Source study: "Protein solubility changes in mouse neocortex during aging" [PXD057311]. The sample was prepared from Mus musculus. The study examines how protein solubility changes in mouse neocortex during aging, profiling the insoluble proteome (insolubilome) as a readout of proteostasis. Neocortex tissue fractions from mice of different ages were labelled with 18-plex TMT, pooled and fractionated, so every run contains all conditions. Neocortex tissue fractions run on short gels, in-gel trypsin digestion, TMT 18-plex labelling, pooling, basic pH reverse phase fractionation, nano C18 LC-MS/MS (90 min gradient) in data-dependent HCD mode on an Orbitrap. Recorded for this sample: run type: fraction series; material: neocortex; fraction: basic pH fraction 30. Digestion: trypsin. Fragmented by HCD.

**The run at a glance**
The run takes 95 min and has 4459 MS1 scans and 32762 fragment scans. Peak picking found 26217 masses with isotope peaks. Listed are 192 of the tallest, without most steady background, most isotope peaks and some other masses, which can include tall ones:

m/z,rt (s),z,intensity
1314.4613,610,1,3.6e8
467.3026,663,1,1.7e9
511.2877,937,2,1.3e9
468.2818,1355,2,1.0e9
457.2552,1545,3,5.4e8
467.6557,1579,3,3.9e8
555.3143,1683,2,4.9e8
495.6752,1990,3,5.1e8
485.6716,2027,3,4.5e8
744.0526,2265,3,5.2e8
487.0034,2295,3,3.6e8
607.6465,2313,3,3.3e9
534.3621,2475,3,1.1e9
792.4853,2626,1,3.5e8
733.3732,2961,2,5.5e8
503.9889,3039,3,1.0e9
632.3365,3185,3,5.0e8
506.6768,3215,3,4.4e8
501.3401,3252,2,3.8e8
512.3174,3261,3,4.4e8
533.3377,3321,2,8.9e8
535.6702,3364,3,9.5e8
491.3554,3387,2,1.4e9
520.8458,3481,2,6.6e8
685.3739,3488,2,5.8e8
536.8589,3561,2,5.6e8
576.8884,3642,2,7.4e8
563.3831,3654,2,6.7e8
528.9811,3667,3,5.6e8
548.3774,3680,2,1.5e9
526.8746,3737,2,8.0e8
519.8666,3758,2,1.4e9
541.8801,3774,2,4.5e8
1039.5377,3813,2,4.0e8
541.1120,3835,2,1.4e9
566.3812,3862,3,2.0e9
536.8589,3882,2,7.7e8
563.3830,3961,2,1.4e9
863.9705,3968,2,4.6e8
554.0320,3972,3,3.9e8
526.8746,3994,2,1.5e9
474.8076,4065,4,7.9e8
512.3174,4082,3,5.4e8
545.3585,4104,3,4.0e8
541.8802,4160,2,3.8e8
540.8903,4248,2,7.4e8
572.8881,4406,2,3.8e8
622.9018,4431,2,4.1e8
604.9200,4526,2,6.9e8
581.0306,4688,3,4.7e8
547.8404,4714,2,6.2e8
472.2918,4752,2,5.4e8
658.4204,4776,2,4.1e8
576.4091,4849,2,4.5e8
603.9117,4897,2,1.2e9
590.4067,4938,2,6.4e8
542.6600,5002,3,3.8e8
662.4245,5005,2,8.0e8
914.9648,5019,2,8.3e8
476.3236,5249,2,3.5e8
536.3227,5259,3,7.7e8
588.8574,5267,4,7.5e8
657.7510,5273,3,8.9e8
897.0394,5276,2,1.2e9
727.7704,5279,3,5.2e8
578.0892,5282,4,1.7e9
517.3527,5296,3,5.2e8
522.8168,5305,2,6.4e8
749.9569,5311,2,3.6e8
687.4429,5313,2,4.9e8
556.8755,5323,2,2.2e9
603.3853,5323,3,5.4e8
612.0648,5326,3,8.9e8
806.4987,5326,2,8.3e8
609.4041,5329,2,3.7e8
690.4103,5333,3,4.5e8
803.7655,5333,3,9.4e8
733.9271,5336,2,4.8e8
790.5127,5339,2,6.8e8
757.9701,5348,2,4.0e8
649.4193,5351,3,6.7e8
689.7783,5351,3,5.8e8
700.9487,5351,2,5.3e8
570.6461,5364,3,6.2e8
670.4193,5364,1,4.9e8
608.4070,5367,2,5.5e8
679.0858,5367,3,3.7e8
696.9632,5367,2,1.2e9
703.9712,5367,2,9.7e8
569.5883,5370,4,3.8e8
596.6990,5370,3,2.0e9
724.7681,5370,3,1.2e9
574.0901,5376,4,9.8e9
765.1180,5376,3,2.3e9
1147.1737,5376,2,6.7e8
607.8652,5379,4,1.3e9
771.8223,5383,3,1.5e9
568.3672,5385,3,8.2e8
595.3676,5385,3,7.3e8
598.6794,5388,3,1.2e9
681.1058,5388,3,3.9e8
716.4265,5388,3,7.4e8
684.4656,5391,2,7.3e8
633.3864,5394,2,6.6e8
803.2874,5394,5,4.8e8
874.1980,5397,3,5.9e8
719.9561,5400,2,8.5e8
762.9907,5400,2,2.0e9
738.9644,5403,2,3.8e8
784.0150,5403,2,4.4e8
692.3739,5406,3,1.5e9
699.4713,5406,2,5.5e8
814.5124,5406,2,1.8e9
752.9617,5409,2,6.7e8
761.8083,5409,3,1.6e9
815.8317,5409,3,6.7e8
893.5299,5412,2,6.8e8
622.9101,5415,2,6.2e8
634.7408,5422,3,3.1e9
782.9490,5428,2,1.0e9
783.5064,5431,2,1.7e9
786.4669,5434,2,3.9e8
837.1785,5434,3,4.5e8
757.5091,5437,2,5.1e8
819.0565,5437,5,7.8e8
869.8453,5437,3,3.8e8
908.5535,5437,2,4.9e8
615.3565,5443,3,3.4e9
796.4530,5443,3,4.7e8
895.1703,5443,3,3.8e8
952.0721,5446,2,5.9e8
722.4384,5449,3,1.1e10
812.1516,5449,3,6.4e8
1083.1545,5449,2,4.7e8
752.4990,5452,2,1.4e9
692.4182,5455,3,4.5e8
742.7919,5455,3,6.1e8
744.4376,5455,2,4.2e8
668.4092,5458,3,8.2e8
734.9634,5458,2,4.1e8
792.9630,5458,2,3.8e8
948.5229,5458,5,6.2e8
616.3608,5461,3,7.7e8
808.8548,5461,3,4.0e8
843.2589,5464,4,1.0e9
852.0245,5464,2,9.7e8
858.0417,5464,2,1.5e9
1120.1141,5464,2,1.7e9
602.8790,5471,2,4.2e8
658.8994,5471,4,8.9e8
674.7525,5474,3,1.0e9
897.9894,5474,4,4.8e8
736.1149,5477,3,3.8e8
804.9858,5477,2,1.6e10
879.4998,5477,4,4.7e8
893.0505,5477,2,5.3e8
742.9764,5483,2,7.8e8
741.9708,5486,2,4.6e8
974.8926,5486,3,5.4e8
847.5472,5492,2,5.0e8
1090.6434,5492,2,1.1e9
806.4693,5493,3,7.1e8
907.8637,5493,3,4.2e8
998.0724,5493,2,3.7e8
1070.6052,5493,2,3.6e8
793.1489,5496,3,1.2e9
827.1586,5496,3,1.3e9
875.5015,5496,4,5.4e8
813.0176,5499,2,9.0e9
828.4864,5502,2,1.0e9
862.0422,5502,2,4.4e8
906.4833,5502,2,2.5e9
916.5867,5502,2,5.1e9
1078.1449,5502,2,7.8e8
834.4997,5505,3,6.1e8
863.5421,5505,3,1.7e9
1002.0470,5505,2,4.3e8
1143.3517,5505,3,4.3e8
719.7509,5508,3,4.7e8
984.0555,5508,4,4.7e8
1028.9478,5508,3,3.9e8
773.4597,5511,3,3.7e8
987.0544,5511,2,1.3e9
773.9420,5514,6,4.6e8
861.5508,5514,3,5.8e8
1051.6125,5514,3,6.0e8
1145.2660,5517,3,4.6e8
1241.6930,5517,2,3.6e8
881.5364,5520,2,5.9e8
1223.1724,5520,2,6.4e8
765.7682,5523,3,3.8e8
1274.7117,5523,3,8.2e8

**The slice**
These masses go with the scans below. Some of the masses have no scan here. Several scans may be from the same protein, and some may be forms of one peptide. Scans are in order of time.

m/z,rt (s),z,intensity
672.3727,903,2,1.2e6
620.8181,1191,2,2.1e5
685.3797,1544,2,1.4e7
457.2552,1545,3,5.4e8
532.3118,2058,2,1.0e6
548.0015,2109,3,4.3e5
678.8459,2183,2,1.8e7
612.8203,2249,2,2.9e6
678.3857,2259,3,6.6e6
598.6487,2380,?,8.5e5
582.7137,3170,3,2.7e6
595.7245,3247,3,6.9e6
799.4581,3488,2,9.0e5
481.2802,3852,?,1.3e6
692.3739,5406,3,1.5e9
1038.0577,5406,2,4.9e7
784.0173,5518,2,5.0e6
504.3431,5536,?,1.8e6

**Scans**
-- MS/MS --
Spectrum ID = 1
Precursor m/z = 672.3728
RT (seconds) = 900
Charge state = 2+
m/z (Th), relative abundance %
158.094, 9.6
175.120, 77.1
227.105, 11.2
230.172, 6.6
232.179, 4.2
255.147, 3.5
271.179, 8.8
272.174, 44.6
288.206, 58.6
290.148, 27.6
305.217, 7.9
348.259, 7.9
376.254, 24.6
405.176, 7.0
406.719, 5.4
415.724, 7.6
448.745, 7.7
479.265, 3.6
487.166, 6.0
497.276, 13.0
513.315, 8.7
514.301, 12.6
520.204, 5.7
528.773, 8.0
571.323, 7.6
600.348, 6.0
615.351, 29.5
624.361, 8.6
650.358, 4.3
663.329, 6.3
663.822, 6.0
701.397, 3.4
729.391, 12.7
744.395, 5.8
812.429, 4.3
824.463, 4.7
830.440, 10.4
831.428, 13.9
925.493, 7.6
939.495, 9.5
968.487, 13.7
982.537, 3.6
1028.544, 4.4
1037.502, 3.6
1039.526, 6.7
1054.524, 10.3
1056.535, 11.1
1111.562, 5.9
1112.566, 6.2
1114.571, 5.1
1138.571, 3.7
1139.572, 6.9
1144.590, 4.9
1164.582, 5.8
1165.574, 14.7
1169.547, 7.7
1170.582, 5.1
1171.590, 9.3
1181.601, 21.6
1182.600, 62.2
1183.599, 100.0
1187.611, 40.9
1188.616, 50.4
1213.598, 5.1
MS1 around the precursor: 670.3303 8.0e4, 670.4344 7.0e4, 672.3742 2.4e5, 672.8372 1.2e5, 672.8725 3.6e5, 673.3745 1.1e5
Candidate: [+304.2071]-AHSETPEIR - 99%
Source protein: Misshapen-like kinase 1 (Mink1, Q9JM52)
Matched peaks: y1-NH3 = 158.094; y1 = 175.120; y2-NH3 = 271.179; y2 = 288.206; intact tag = 305.217; a1 = 348.259; b1 = 376.254; b5-H2O^2+ = 406.719; b5^2+ = 415.724; y4-NH3 = 497.276; b2 = 513.315; y4 = 514.301; b7^2+ = 528.773; b3 = 600.348; y5 = 615.351; a4 = 701.397; b4 = 729.391; y6 = 744.395; b5-H2O = 812.429; b5 = 830.440; y7 = 831.428; y8 = 968.487; a7 = 1028.544; b7 = 1056.535

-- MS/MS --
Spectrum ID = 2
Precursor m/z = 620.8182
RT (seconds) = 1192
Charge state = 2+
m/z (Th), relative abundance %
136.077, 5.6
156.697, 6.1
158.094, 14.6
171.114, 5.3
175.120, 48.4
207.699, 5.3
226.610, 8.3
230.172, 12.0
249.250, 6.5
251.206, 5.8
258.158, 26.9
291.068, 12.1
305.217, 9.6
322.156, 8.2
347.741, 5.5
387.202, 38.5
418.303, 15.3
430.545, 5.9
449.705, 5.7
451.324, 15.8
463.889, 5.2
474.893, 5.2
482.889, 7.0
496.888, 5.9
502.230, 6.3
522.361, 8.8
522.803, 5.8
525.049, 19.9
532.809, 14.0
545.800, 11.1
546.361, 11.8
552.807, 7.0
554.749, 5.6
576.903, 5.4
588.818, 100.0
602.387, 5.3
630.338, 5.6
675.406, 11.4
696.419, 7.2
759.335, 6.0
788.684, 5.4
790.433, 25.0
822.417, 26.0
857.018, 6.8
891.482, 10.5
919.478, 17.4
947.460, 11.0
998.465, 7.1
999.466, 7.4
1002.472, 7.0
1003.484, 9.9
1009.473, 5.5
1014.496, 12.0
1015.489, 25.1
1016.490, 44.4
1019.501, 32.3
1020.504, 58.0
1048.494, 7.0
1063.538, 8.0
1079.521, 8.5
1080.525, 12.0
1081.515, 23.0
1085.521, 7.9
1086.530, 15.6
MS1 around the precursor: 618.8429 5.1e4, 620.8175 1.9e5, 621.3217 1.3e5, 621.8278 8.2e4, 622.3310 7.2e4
Candidate: [+304.2071]-LQEDEM[+15.9949]R - 98%
Source protein: UBX domain-containing protein 1 (Ubxn1, Q922Y1)
Matched peaks: y1-NH3 = 158.094; y1 = 175.120; y2-CH4SO = 258.158; intact tag = 305.217; y2 = 322.156; y3-CH4SO = 387.202; b1 = 418.303; y4-CH4SO = 502.230; b2 = 546.361; p-CH4SO^2+ = 588.818; b3 = 675.406; y6-CH4SO = 759.335; b4 = 790.433; a5 = 891.482; b5 = 919.478; b6-H2O = 1048.494

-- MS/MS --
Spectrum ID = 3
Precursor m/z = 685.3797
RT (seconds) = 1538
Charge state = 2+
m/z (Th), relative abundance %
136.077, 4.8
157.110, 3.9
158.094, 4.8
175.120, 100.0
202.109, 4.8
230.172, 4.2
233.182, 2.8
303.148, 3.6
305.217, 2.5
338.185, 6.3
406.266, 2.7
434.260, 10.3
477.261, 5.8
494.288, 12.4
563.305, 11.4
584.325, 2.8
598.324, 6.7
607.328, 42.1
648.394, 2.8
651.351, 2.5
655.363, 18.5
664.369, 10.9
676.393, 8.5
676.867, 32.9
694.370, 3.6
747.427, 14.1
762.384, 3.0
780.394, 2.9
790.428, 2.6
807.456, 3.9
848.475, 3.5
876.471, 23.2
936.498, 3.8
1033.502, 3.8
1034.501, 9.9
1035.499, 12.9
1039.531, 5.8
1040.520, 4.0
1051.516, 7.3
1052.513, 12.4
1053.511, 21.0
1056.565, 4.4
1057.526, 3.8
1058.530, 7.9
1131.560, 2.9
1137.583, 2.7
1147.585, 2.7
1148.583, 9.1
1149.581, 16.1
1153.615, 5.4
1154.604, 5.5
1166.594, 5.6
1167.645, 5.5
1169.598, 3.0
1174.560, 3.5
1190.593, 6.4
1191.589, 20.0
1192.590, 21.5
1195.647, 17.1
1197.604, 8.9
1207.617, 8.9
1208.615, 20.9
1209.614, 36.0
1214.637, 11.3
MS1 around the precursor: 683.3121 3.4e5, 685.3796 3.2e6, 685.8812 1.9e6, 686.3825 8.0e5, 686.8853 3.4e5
Candidate: [+304.2071]-EEIAEYRR - 99%
Source protein: Neurofilament medium polypeptide (Nefm, P08553)
Matched peaks: Y immonium = 136.077; y1-H2O = 157.110; y1-NH3 = 158.094; y1 = 175.120; intact tag = 305.217; a1 = 406.266; b1 = 434.260; y3-NH3 = 477.261; y3 = 494.288; b2 = 563.305; b7^2+ = 598.324; a3 = 648.394; b3 = 676.393; p-NH3^2+ = 676.867; y5 = 694.370; b4 = 747.427; y6-NH3 = 790.428; y6 = 807.456; a5 = 848.475; b5 = 876.471; y7 = 936.498; b6 = 1039.531; a7 = 1167.645; b7 = 1195.647

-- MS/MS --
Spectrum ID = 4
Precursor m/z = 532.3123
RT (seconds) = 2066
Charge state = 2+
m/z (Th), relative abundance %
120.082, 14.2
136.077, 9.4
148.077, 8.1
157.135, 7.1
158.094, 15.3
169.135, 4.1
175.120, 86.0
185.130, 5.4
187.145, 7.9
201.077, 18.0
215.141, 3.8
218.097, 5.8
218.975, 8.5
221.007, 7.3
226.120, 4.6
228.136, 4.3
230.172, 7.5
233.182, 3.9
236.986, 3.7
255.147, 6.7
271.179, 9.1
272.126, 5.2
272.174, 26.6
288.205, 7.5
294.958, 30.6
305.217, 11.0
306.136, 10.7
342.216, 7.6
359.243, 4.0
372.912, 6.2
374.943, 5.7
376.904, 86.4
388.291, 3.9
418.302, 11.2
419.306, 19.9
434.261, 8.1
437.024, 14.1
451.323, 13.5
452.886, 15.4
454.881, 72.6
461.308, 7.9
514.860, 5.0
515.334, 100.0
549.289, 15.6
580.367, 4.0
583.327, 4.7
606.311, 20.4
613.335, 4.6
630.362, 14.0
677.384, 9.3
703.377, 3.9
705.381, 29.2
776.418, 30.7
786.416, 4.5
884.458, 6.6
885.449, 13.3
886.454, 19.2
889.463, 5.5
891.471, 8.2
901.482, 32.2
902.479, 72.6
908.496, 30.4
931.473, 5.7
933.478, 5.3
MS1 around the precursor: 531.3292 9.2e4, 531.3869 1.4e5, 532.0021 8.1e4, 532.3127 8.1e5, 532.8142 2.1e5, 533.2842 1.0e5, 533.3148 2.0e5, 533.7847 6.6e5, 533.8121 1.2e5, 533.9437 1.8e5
Candidate: [+304.2071]-EDGVALR - 99%
Source protein: Transcription factor 4 (Tcf4, Q60722)
Matched peaks: y1-NH3 = 158.094; y1 = 175.120; internal-GVA = 228.136; y2-NH3 = 271.179; internal-DGV = 272.126; y2 = 288.205; intact tag = 305.217; y3-NH3 = 342.216; y3 = 359.243; b1 = 434.261; y5 = 515.334; b2 = 549.289; b3 = 606.311; y6-NH3 = 613.335; y6 = 630.362; a4 = 677.384; b4 = 705.381; b5 = 776.418

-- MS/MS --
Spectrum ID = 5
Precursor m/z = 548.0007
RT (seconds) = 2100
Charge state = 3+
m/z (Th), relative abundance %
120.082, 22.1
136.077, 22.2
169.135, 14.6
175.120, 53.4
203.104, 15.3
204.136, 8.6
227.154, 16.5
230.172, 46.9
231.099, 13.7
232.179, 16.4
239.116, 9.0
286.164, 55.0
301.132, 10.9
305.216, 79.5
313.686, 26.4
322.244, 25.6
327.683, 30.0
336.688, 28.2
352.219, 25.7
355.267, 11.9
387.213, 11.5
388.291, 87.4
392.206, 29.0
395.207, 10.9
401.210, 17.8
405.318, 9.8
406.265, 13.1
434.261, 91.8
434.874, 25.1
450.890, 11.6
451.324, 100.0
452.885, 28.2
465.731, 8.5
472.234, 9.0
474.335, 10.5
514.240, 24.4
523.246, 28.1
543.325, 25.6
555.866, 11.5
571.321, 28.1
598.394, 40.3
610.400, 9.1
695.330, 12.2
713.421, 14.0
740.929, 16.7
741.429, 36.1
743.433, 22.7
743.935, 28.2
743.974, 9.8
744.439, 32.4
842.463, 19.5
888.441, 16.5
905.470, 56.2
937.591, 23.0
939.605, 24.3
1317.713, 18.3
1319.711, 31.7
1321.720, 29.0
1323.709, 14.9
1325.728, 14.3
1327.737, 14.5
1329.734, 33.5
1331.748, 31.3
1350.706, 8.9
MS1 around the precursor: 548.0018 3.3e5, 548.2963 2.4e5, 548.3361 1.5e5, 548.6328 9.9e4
Candidate: [+304.2071]-K[+304.2071]PLYHYGR - 90%
Source protein: Misshapen-like kinase 1 (Mink1, Q9JM52)
Matched peaks: Y immonium = 136.077; y1 = 175.120; intact tag = 305.216; y3 = 395.207; b3^2+ = 474.335; b4^2+ = 555.866; y5 = 695.330; y7-NH3 = 888.441; y7 = 905.470

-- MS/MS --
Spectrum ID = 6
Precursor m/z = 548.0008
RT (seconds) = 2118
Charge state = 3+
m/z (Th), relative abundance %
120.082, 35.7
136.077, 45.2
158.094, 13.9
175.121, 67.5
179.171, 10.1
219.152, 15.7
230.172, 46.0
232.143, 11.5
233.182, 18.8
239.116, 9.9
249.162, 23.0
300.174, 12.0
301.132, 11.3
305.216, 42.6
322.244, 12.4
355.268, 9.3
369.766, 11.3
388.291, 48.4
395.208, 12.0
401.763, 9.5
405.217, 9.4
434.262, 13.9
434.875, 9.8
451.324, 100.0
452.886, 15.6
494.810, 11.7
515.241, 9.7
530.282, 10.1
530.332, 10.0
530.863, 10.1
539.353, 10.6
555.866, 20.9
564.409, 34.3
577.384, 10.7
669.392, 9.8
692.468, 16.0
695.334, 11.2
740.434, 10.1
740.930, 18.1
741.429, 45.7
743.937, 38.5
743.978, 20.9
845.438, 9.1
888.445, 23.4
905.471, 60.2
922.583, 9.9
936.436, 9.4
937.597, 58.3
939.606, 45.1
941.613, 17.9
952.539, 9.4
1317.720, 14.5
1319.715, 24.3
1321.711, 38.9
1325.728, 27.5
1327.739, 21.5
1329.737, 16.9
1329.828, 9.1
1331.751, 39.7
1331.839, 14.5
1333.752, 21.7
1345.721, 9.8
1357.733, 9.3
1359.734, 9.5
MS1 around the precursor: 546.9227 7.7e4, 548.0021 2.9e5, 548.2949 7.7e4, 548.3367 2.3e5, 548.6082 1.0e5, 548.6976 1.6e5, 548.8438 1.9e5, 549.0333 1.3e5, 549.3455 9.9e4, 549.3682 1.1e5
The same precursor as scan 5 and at about the same time. The peaks in common include scan 5's b4^2+, y1, y3, y5 and y7.
Candidate: [+304.2071]-K[+304.2071]PLYHYGR - 99%
Source protein: Misshapen-like kinase 1 (Mink1, Q9JM52)
Matched peaks: Y immonium = 136.077; y1-NH3 = 158.094; y1 = 175.121; y2 = 232.143; intact tag = 305.216; y3 = 395.208; y4-NH3 = 515.241; b4^2+ = 555.866; y5 = 695.334; y7-NH3 = 888.445; y7 = 905.471

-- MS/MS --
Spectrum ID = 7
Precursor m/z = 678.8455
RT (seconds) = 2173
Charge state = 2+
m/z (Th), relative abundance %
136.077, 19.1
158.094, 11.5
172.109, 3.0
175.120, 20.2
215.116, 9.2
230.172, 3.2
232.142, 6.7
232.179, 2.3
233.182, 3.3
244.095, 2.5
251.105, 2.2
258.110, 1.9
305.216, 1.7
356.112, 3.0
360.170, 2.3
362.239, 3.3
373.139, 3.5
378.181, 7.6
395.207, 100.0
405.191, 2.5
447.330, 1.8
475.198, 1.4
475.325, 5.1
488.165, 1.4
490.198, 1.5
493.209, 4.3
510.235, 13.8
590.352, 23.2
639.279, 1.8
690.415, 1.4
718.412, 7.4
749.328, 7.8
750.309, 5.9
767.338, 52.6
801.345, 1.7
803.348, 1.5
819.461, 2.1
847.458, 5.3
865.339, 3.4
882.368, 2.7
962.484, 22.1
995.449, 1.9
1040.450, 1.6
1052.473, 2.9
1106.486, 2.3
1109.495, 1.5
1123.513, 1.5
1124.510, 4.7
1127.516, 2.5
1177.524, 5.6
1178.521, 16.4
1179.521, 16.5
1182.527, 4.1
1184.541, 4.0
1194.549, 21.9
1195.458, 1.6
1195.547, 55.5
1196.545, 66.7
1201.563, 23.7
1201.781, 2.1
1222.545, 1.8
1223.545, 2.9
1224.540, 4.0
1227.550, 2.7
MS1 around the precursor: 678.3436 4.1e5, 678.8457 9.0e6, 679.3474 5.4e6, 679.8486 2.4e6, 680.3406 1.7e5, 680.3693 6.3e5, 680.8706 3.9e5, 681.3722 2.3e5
Candidate: [+304.2071]-GLDQEDYGR - 99%
Source protein: Tight junction protein 2 (Tjp2, Q9Z0U1)
Matched peaks: Y immonium = 136.077; y1-NH3 = 158.094; y1 = 175.120; y2-NH3 = 215.116; y2 = 232.142; internal-DQ = 244.095; internal-QE = 258.110; intact tag = 305.216; b1 = 362.239; internal-DQE = 373.139; y3-NH3 = 378.181; y3 = 395.207; a2 = 447.330; b2 = 475.325; internal-DQED = 488.165; y4-NH3 = 493.209; y4 = 510.235; b3 = 590.352; y5 = 639.279; a4 = 690.415; b4 = 718.412; y6-H2O = 749.328; y6-NH3 = 750.309; y6 = 767.338; a5 = 819.461; b5 = 847.458; y7-NH3 = 865.339; y7 = 882.368; b6 = 962.484; y8 = 995.449

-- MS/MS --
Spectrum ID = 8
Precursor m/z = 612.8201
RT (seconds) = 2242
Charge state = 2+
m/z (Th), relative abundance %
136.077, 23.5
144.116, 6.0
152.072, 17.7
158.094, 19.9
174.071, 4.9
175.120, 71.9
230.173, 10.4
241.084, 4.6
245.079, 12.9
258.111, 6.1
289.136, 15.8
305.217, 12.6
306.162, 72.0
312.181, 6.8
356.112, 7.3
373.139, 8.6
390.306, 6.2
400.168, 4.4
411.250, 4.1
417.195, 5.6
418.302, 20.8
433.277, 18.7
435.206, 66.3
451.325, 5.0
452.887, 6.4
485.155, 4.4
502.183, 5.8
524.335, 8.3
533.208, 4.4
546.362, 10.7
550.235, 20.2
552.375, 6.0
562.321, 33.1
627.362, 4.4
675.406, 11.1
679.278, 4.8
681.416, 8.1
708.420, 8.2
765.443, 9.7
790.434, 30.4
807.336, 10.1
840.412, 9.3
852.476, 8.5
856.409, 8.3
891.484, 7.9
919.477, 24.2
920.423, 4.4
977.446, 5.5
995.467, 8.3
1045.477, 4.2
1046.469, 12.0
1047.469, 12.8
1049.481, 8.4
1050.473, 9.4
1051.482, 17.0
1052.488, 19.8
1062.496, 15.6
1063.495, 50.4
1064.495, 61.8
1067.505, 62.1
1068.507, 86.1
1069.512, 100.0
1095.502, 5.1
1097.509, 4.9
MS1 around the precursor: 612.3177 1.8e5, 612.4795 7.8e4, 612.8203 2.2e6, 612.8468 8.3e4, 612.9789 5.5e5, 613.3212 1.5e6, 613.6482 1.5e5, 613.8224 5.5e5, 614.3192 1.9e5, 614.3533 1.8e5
Against scan 2, the neutral mass is about 16.00 Da lighter. Shared peaks include scan 2's b1, b2, b3, b4, b5 and y1. Moved by the same mass: that scan's y2 to 306.162.
Candidate: [+304.2071]-LQEDEMR - 99%
Source protein: UBX domain-containing protein 1 (Ubxn1, Q922Y1)
Matched peaks: y1-NH3 = 158.094; y1 = 175.120; y2-NH3 = 289.136; intact tag = 305.217; y2 = 306.162; internal-QED = 373.139; a1 = 390.306; y3-H2O = 417.195; b1 = 418.302; y3 = 435.206; internal-QEDE = 502.183; y4-NH3 = 533.208; b2 = 546.362; y4 = 550.235; b3 = 675.406; y5 = 679.278; b4 = 790.434; y6 = 807.336; a5 = 891.484; b5 = 919.477

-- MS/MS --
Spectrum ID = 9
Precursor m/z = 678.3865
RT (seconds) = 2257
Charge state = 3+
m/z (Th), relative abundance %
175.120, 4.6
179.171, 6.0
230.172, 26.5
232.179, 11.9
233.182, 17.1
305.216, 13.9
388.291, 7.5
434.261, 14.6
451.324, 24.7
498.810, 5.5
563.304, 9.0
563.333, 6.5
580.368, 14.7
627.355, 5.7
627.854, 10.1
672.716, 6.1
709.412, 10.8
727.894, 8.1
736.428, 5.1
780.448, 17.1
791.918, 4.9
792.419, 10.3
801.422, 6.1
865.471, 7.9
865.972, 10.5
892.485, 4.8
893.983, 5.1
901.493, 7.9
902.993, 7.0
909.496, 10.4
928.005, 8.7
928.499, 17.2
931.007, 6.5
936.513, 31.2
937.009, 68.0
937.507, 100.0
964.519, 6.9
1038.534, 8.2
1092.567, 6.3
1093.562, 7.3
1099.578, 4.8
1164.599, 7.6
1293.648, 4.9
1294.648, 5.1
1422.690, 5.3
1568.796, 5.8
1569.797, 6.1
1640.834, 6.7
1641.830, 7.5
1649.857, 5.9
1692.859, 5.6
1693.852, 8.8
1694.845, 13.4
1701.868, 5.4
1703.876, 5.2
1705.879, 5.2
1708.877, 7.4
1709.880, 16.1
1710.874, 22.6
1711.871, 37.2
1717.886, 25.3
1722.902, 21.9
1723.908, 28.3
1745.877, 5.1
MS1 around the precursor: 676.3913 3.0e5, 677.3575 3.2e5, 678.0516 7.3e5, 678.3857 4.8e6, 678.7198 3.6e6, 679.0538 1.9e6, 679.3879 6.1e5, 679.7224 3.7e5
Candidate: [+304.2071]-EEK[+304.2071]EEAEEK[+304.2071] - 99%
Source protein: Neurofilament medium polypeptide (Nefm, P08553)
Matched peaks: intact tag = 305.216; b1 = 434.261; y1 = 451.324; b2 = 563.304; y2 = 580.368; b5^2+ = 627.355; p-NH3^3+ = 672.716; y3 = 709.412; y4 = 780.448; b8^2+ = 791.918; y5 = 909.496; y6 = 1038.534

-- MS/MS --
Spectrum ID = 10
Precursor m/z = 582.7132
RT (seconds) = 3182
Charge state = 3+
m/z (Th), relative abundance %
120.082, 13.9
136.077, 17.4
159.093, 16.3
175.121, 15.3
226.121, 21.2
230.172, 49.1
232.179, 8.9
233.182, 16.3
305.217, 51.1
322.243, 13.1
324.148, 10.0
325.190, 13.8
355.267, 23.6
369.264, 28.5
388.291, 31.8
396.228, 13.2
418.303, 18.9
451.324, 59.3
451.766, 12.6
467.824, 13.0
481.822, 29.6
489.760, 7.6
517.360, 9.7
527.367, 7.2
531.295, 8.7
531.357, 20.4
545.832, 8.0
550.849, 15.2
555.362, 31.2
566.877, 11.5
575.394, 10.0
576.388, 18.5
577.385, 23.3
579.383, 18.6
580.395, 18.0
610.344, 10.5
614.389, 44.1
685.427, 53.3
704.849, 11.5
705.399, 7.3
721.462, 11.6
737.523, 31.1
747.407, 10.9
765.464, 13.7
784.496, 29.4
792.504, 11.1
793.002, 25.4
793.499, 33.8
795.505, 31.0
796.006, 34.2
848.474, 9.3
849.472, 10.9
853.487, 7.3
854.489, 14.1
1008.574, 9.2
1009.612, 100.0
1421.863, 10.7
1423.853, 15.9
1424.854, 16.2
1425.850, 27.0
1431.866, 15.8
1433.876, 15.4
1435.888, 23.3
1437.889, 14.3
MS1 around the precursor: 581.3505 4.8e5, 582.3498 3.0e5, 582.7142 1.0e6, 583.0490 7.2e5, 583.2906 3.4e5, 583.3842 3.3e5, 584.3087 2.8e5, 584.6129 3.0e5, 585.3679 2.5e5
Candidate: [+304.2071]-K[+304.2071]PQVAYK[+304.2071] - 99%
Source protein: Pleckstrin homology domain-containing family A member 2 (Plekha2, Q9ERS5)
Matched peaks: Y immonium = 136.077; intact tag = 305.217; internal-PQV = 325.190; b1^2+ = 369.264; internal-PQVA = 396.228; y1 = 451.324; b3^2+ = 481.822; b4^2+ = 531.357; b5^2+ = 566.877; y2 = 614.389; y3 = 685.427; b1 = 737.523; y4 = 784.496; y6 = 1009.612

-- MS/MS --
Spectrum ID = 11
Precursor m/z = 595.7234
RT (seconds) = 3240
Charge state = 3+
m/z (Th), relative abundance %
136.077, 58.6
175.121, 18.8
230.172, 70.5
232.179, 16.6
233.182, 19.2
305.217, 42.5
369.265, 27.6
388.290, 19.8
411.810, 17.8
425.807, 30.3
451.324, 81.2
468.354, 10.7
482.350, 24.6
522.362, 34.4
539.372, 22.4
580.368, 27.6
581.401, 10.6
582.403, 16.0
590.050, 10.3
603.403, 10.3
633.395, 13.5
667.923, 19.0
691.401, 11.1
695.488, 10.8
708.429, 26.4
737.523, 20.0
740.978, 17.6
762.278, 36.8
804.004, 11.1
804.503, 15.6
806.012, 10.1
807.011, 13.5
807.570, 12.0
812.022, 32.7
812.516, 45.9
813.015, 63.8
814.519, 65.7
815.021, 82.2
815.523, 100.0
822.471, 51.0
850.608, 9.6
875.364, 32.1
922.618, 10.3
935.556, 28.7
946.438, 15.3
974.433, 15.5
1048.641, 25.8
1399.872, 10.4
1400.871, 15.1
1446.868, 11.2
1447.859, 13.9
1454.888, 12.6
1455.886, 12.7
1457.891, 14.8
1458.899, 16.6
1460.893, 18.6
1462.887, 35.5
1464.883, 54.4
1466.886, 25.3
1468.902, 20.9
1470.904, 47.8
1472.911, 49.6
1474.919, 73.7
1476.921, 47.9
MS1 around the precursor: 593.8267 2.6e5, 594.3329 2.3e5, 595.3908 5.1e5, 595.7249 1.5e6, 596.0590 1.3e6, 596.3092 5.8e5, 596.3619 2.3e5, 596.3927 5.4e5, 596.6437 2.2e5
Candidate: [+304.2071]-K[+304.2071]LLNQEK[+304.2071] - 99%
Source protein: ATP-dependent DNA/RNA helicase DHX36 (Dhx36, Q8VHK9)
Matched peaks: intact tag = 305.217; b1^2+ = 369.265; b2^2+ = 425.807; y1 = 451.324; b3^2+ = 482.350; b4^2+ = 539.372; y2 = 580.368; p-NH3^3+ = 590.050; b5^2+ = 603.403; b6^2+ = 667.923; y3-NH3 = 691.401; y3 = 708.429; b1 = 737.523; y4 = 822.471; b2 = 850.608; y5 = 935.556; y6 = 1048.641

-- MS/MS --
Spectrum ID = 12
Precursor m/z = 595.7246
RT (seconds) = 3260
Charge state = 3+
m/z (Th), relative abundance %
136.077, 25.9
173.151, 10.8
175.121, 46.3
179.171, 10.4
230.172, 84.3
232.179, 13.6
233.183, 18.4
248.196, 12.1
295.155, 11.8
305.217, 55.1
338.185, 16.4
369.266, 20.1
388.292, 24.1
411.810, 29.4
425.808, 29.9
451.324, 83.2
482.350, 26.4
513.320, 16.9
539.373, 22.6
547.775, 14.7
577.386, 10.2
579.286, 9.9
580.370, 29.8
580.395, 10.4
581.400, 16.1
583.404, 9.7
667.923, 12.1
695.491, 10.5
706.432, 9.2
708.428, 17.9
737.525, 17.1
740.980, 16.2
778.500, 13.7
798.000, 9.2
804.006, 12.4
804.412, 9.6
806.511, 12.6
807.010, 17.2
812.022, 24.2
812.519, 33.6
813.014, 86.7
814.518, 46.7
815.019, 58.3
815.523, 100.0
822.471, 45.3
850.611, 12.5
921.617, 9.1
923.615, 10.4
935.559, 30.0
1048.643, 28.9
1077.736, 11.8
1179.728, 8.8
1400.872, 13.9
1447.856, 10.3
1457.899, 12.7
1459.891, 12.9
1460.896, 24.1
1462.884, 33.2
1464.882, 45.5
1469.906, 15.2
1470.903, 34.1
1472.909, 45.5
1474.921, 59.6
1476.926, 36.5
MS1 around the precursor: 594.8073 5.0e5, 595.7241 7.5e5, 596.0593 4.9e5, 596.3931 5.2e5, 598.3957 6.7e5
The same precursor as scan 11 and at about the same time. The peaks in common include scan 11's b4^2+, b6^2+, y1, y2, y3, y4, y5 and y6.
Candidate: [+304.2071]-K[+304.2071]LLNQEK[+304.2071] - 99%
Source protein: ATP-dependent DNA/RNA helicase DHX36 (Dhx36, Q8VHK9)
Matched peaks: intact tag = 305.217; b1^2+ = 369.266; b2^2+ = 425.808; y1 = 451.324; b3^2+ = 482.350; b4^2+ = 539.373; y2 = 580.370; b6^2+ = 667.923; y3 = 708.428; b1 = 737.525; y4 = 822.471; b2 = 850.611; y5 = 935.559; y6 = 1048.643; b4 = 1077.736

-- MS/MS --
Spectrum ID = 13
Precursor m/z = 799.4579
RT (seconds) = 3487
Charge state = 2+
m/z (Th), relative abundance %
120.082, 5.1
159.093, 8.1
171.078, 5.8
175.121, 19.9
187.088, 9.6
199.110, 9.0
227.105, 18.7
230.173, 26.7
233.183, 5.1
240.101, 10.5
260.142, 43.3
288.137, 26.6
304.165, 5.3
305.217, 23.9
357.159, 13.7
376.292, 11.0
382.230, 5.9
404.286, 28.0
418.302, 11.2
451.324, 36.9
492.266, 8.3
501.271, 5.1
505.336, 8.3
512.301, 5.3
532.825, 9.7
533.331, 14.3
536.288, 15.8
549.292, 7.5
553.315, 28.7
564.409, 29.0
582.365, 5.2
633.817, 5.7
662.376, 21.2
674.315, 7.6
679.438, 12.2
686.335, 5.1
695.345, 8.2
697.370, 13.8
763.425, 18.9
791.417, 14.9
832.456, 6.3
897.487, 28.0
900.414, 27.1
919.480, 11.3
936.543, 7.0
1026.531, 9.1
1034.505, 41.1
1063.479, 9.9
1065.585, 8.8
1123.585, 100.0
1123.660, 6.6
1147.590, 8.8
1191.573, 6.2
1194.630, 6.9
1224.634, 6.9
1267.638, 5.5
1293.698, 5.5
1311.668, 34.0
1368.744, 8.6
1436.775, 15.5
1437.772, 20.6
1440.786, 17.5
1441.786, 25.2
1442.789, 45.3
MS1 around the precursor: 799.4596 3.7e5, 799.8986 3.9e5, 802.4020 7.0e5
Candidate: [+304.2071]-VEEEQDLK[+304.2071] - 99%
Source protein: Formin-binding protein 4 (Fnbp4, Q6ZQ03)
Matched peaks: intact tag = 305.217; a1 = 376.292; b1 = 404.286; y1 = 451.324; a2 = 505.336; b2 = 533.331; y2 = 564.409; b3 = 662.376; y3 = 679.438; a4 = 763.425; b4 = 791.417; b5 = 919.480; y5 = 936.543; b6 = 1034.505; y6 = 1065.585; b7 = 1147.590; y7 = 1194.630

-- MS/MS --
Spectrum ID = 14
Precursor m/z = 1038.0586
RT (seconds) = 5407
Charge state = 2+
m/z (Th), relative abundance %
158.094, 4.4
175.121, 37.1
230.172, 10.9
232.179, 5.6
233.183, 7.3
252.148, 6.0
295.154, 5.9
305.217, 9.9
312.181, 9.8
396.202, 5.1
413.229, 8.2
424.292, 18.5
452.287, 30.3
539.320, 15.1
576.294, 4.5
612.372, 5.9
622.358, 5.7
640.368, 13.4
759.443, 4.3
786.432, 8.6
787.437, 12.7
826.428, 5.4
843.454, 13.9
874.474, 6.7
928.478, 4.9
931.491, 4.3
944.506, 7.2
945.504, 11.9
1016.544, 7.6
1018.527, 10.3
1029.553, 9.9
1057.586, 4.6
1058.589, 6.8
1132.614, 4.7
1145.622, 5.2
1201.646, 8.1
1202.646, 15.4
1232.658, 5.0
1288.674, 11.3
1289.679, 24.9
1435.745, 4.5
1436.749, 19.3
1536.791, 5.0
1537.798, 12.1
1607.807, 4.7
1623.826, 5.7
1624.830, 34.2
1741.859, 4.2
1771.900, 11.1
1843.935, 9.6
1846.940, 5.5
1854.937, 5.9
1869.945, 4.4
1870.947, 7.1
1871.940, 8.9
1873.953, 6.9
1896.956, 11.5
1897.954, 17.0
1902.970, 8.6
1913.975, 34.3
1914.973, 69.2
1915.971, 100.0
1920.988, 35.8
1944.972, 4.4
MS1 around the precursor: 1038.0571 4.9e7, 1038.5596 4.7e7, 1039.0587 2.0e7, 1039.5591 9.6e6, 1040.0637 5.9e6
Candidate: [+304.2071]-FSTFSGSITGPLYTHR - 99%
Source protein: Neurofilament medium polypeptide (Nefm, P08553)
Matched peaks: y1-NH3 = 158.094; y1 = 175.121; y2-NH3 = 295.154; intact tag = 305.217; y2 = 312.181; y3-NH3 = 396.202; y3 = 413.229; a1 = 424.292; b1 = 452.287; b2 = 539.320; y4 = 576.294; a3 = 612.372; b3-H2O = 622.358; b3 = 640.368; a4 = 759.443; y6 = 786.432; b4 = 787.437; y7-NH3 = 826.428; y7 = 843.454; b5 = 874.474; b6 = 931.491; y8 = 944.506; b7 = 1018.527; p-NH3^2+ = 1029.553; y9 = 1057.586; y11 = 1201.646; b9 = 1232.658; y12 = 1288.674; b10 = 1289.679; y13 = 1435.745; y14 = 1536.791; y15 = 1623.826

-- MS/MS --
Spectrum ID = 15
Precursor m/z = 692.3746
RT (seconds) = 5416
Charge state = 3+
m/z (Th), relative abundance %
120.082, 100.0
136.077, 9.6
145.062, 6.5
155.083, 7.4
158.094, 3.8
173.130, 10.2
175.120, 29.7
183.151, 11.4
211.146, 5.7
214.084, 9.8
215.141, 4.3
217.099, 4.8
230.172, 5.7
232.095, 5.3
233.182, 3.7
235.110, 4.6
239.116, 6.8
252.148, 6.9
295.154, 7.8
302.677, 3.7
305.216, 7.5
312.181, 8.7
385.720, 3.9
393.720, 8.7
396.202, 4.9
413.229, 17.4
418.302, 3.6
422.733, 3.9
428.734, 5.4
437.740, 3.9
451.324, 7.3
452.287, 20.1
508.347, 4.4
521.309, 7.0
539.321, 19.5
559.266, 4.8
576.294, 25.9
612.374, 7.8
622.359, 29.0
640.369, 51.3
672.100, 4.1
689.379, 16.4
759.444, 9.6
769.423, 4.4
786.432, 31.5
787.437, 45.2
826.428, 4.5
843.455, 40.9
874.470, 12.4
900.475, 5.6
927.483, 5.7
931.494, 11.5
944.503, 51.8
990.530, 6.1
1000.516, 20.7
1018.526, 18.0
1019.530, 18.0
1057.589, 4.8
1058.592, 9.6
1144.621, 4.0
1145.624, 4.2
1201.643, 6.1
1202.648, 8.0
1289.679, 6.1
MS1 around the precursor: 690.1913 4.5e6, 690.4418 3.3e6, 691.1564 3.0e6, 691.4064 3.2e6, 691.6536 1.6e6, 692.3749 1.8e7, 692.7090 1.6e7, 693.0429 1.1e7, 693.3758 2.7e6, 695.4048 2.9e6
Same neutral mass as scan 14, in a different charge state and at about the same time. Recurring here: that scan's y2, y3, y4, y6, y7, y8, y9 and y11.
Candidate: [+304.2071]-FSTFSGSITGPLYTHR - 99%
Source protein: Neurofilament medium polypeptide (Nefm, P08553)
Matched peaks: F immonium = 120.082; Y immonium = 136.077; internal-SG = 145.062; internal-GP = 155.083; y1-NH3 = 158.094; y1 = 175.120; internal-PL-CO = 183.151; internal-PL = 211.146; internal-SGS-H2O = 214.084; internal-IT = 215.141; internal-FS-H2O = 217.099; internal-SGS = 232.095; internal-FS = 235.110; internal-TH = 239.116; y2-NH3 = 295.154; intact tag = 305.216; y2 = 312.181; y6^2+ = 393.720; y3-NH3 = 396.202; y3 = 413.229; b1 = 452.287; b2-H2O = 521.309; b2 = 539.321; y4-NH3 = 559.266; y4 = 576.294; a3 = 612.374; b3-H2O = 622.359; b3 = 640.369; y5 = 689.379; a4 = 759.444; b4-H2O = 769.423; y6 = 786.432; b4 = 787.437; y7-NH3 = 826.428; y7 = 843.455; b5 = 874.470; y8-NH3 = 927.483; b6 = 931.494; y8 = 944.503; a7 = 990.530; b7-H2O = 1000.516; b7 = 1018.526; b7 isotope = 1019.530; y9 = 1057.589; y10 = 1144.621; y10 isotope = 1145.624; y11 = 1201.643; y11 isotope = 1202.648; b10 = 1289.679

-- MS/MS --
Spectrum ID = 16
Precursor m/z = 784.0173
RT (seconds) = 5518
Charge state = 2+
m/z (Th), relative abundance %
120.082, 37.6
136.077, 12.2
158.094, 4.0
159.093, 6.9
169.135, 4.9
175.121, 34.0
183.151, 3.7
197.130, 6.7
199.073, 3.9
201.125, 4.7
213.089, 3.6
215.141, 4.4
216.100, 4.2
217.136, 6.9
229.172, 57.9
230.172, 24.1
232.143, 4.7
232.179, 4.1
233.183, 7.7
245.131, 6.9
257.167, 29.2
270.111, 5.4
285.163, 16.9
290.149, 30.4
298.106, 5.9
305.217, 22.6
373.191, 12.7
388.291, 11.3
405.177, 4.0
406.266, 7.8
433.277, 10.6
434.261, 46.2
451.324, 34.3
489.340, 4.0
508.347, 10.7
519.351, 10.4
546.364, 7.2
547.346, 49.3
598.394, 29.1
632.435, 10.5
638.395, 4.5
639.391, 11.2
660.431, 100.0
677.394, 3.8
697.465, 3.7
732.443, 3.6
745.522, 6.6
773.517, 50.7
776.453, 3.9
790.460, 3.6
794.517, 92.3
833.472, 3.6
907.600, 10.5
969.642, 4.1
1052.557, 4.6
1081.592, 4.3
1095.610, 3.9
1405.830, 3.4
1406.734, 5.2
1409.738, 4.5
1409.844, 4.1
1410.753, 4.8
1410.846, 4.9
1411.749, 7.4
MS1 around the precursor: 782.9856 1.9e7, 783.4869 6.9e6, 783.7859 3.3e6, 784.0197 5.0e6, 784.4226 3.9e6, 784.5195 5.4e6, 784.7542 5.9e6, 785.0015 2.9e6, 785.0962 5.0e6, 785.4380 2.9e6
Candidate: [+304.2071]-EILIPVFK[+304.2071] - 99%
Source protein: ATP-citrate synthase (Acly, Q91V92)
Matched peaks: F immonium = 120.082; internal-PV-CO = 169.135; internal-PV = 197.130; intact tag = 305.217; a1 = 406.266; b1 = 434.261; y1 = 451.324; a2 = 519.351; b2 = 547.346; y2 = 598.394; a3 = 632.435; b3 = 660.431; y3 = 697.465; a4 = 745.522; b4 = 773.517; y4 = 794.517; y5 = 907.600; b6 = 969.642

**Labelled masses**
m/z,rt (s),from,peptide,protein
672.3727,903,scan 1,[+304.2071]-AHSETPEIR,Mink1
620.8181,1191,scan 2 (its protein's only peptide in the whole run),[+304.2071]-LQEDEM[+15.9949]R,Ubxn1 (rests on one peptide)
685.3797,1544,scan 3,[+304.2071]-EEIAEYRR,Nefm
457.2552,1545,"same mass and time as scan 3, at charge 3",[+304.2071]-EEIAEYRR,Nefm
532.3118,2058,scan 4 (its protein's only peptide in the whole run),[+304.2071]-EDGVALR,Tcf4 (rests on one peptide)
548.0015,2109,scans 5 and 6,[+304.2071]-K[+304.2071]PLYHYGR,Mink1
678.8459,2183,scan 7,[+304.2071]-GLDQEDYGR,Tjp2
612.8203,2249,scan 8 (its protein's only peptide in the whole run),[+304.2071]-LQEDEMR,Ubxn1 (rests on one peptide)
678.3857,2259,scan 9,[+304.2071]-EEK[+304.2071]EEAEEK[+304.2071],Nefm
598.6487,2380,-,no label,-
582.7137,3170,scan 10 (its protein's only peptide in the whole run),[+304.2071]-K[+304.2071]PQVAYK[+304.2071],Plekha2 (rests on one peptide)
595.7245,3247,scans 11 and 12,[+304.2071]-K[+304.2071]LLNQEK[+304.2071],Dhx36
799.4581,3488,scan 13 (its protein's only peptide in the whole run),[+304.2071]-VEEEQDLK[+304.2071],Fnbp4 (rests on one peptide)
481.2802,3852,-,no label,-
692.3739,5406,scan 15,[+304.2071]-FSTFSGSITGPLYTHR,Nefm
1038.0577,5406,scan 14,[+304.2071]-FSTFSGSITGPLYTHR,Nefm
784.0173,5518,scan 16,[+304.2071]-EILIPVFK[+304.2071],Acly
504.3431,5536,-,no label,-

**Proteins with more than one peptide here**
- Scans 1, 5 and 6: 2 peptides of Misshapen-like kinase 1 (Mink1, Q9JM52). These scans cover residues 504-511 and 980-988 of its 1308 residues.
- Scans 3, 9, 14 and 15: 3 peptides of Neurofilament medium polypeptide (Nefm, P08553). These scans cover residues 313-320, 410-425 and 485-493 of its 848 residues.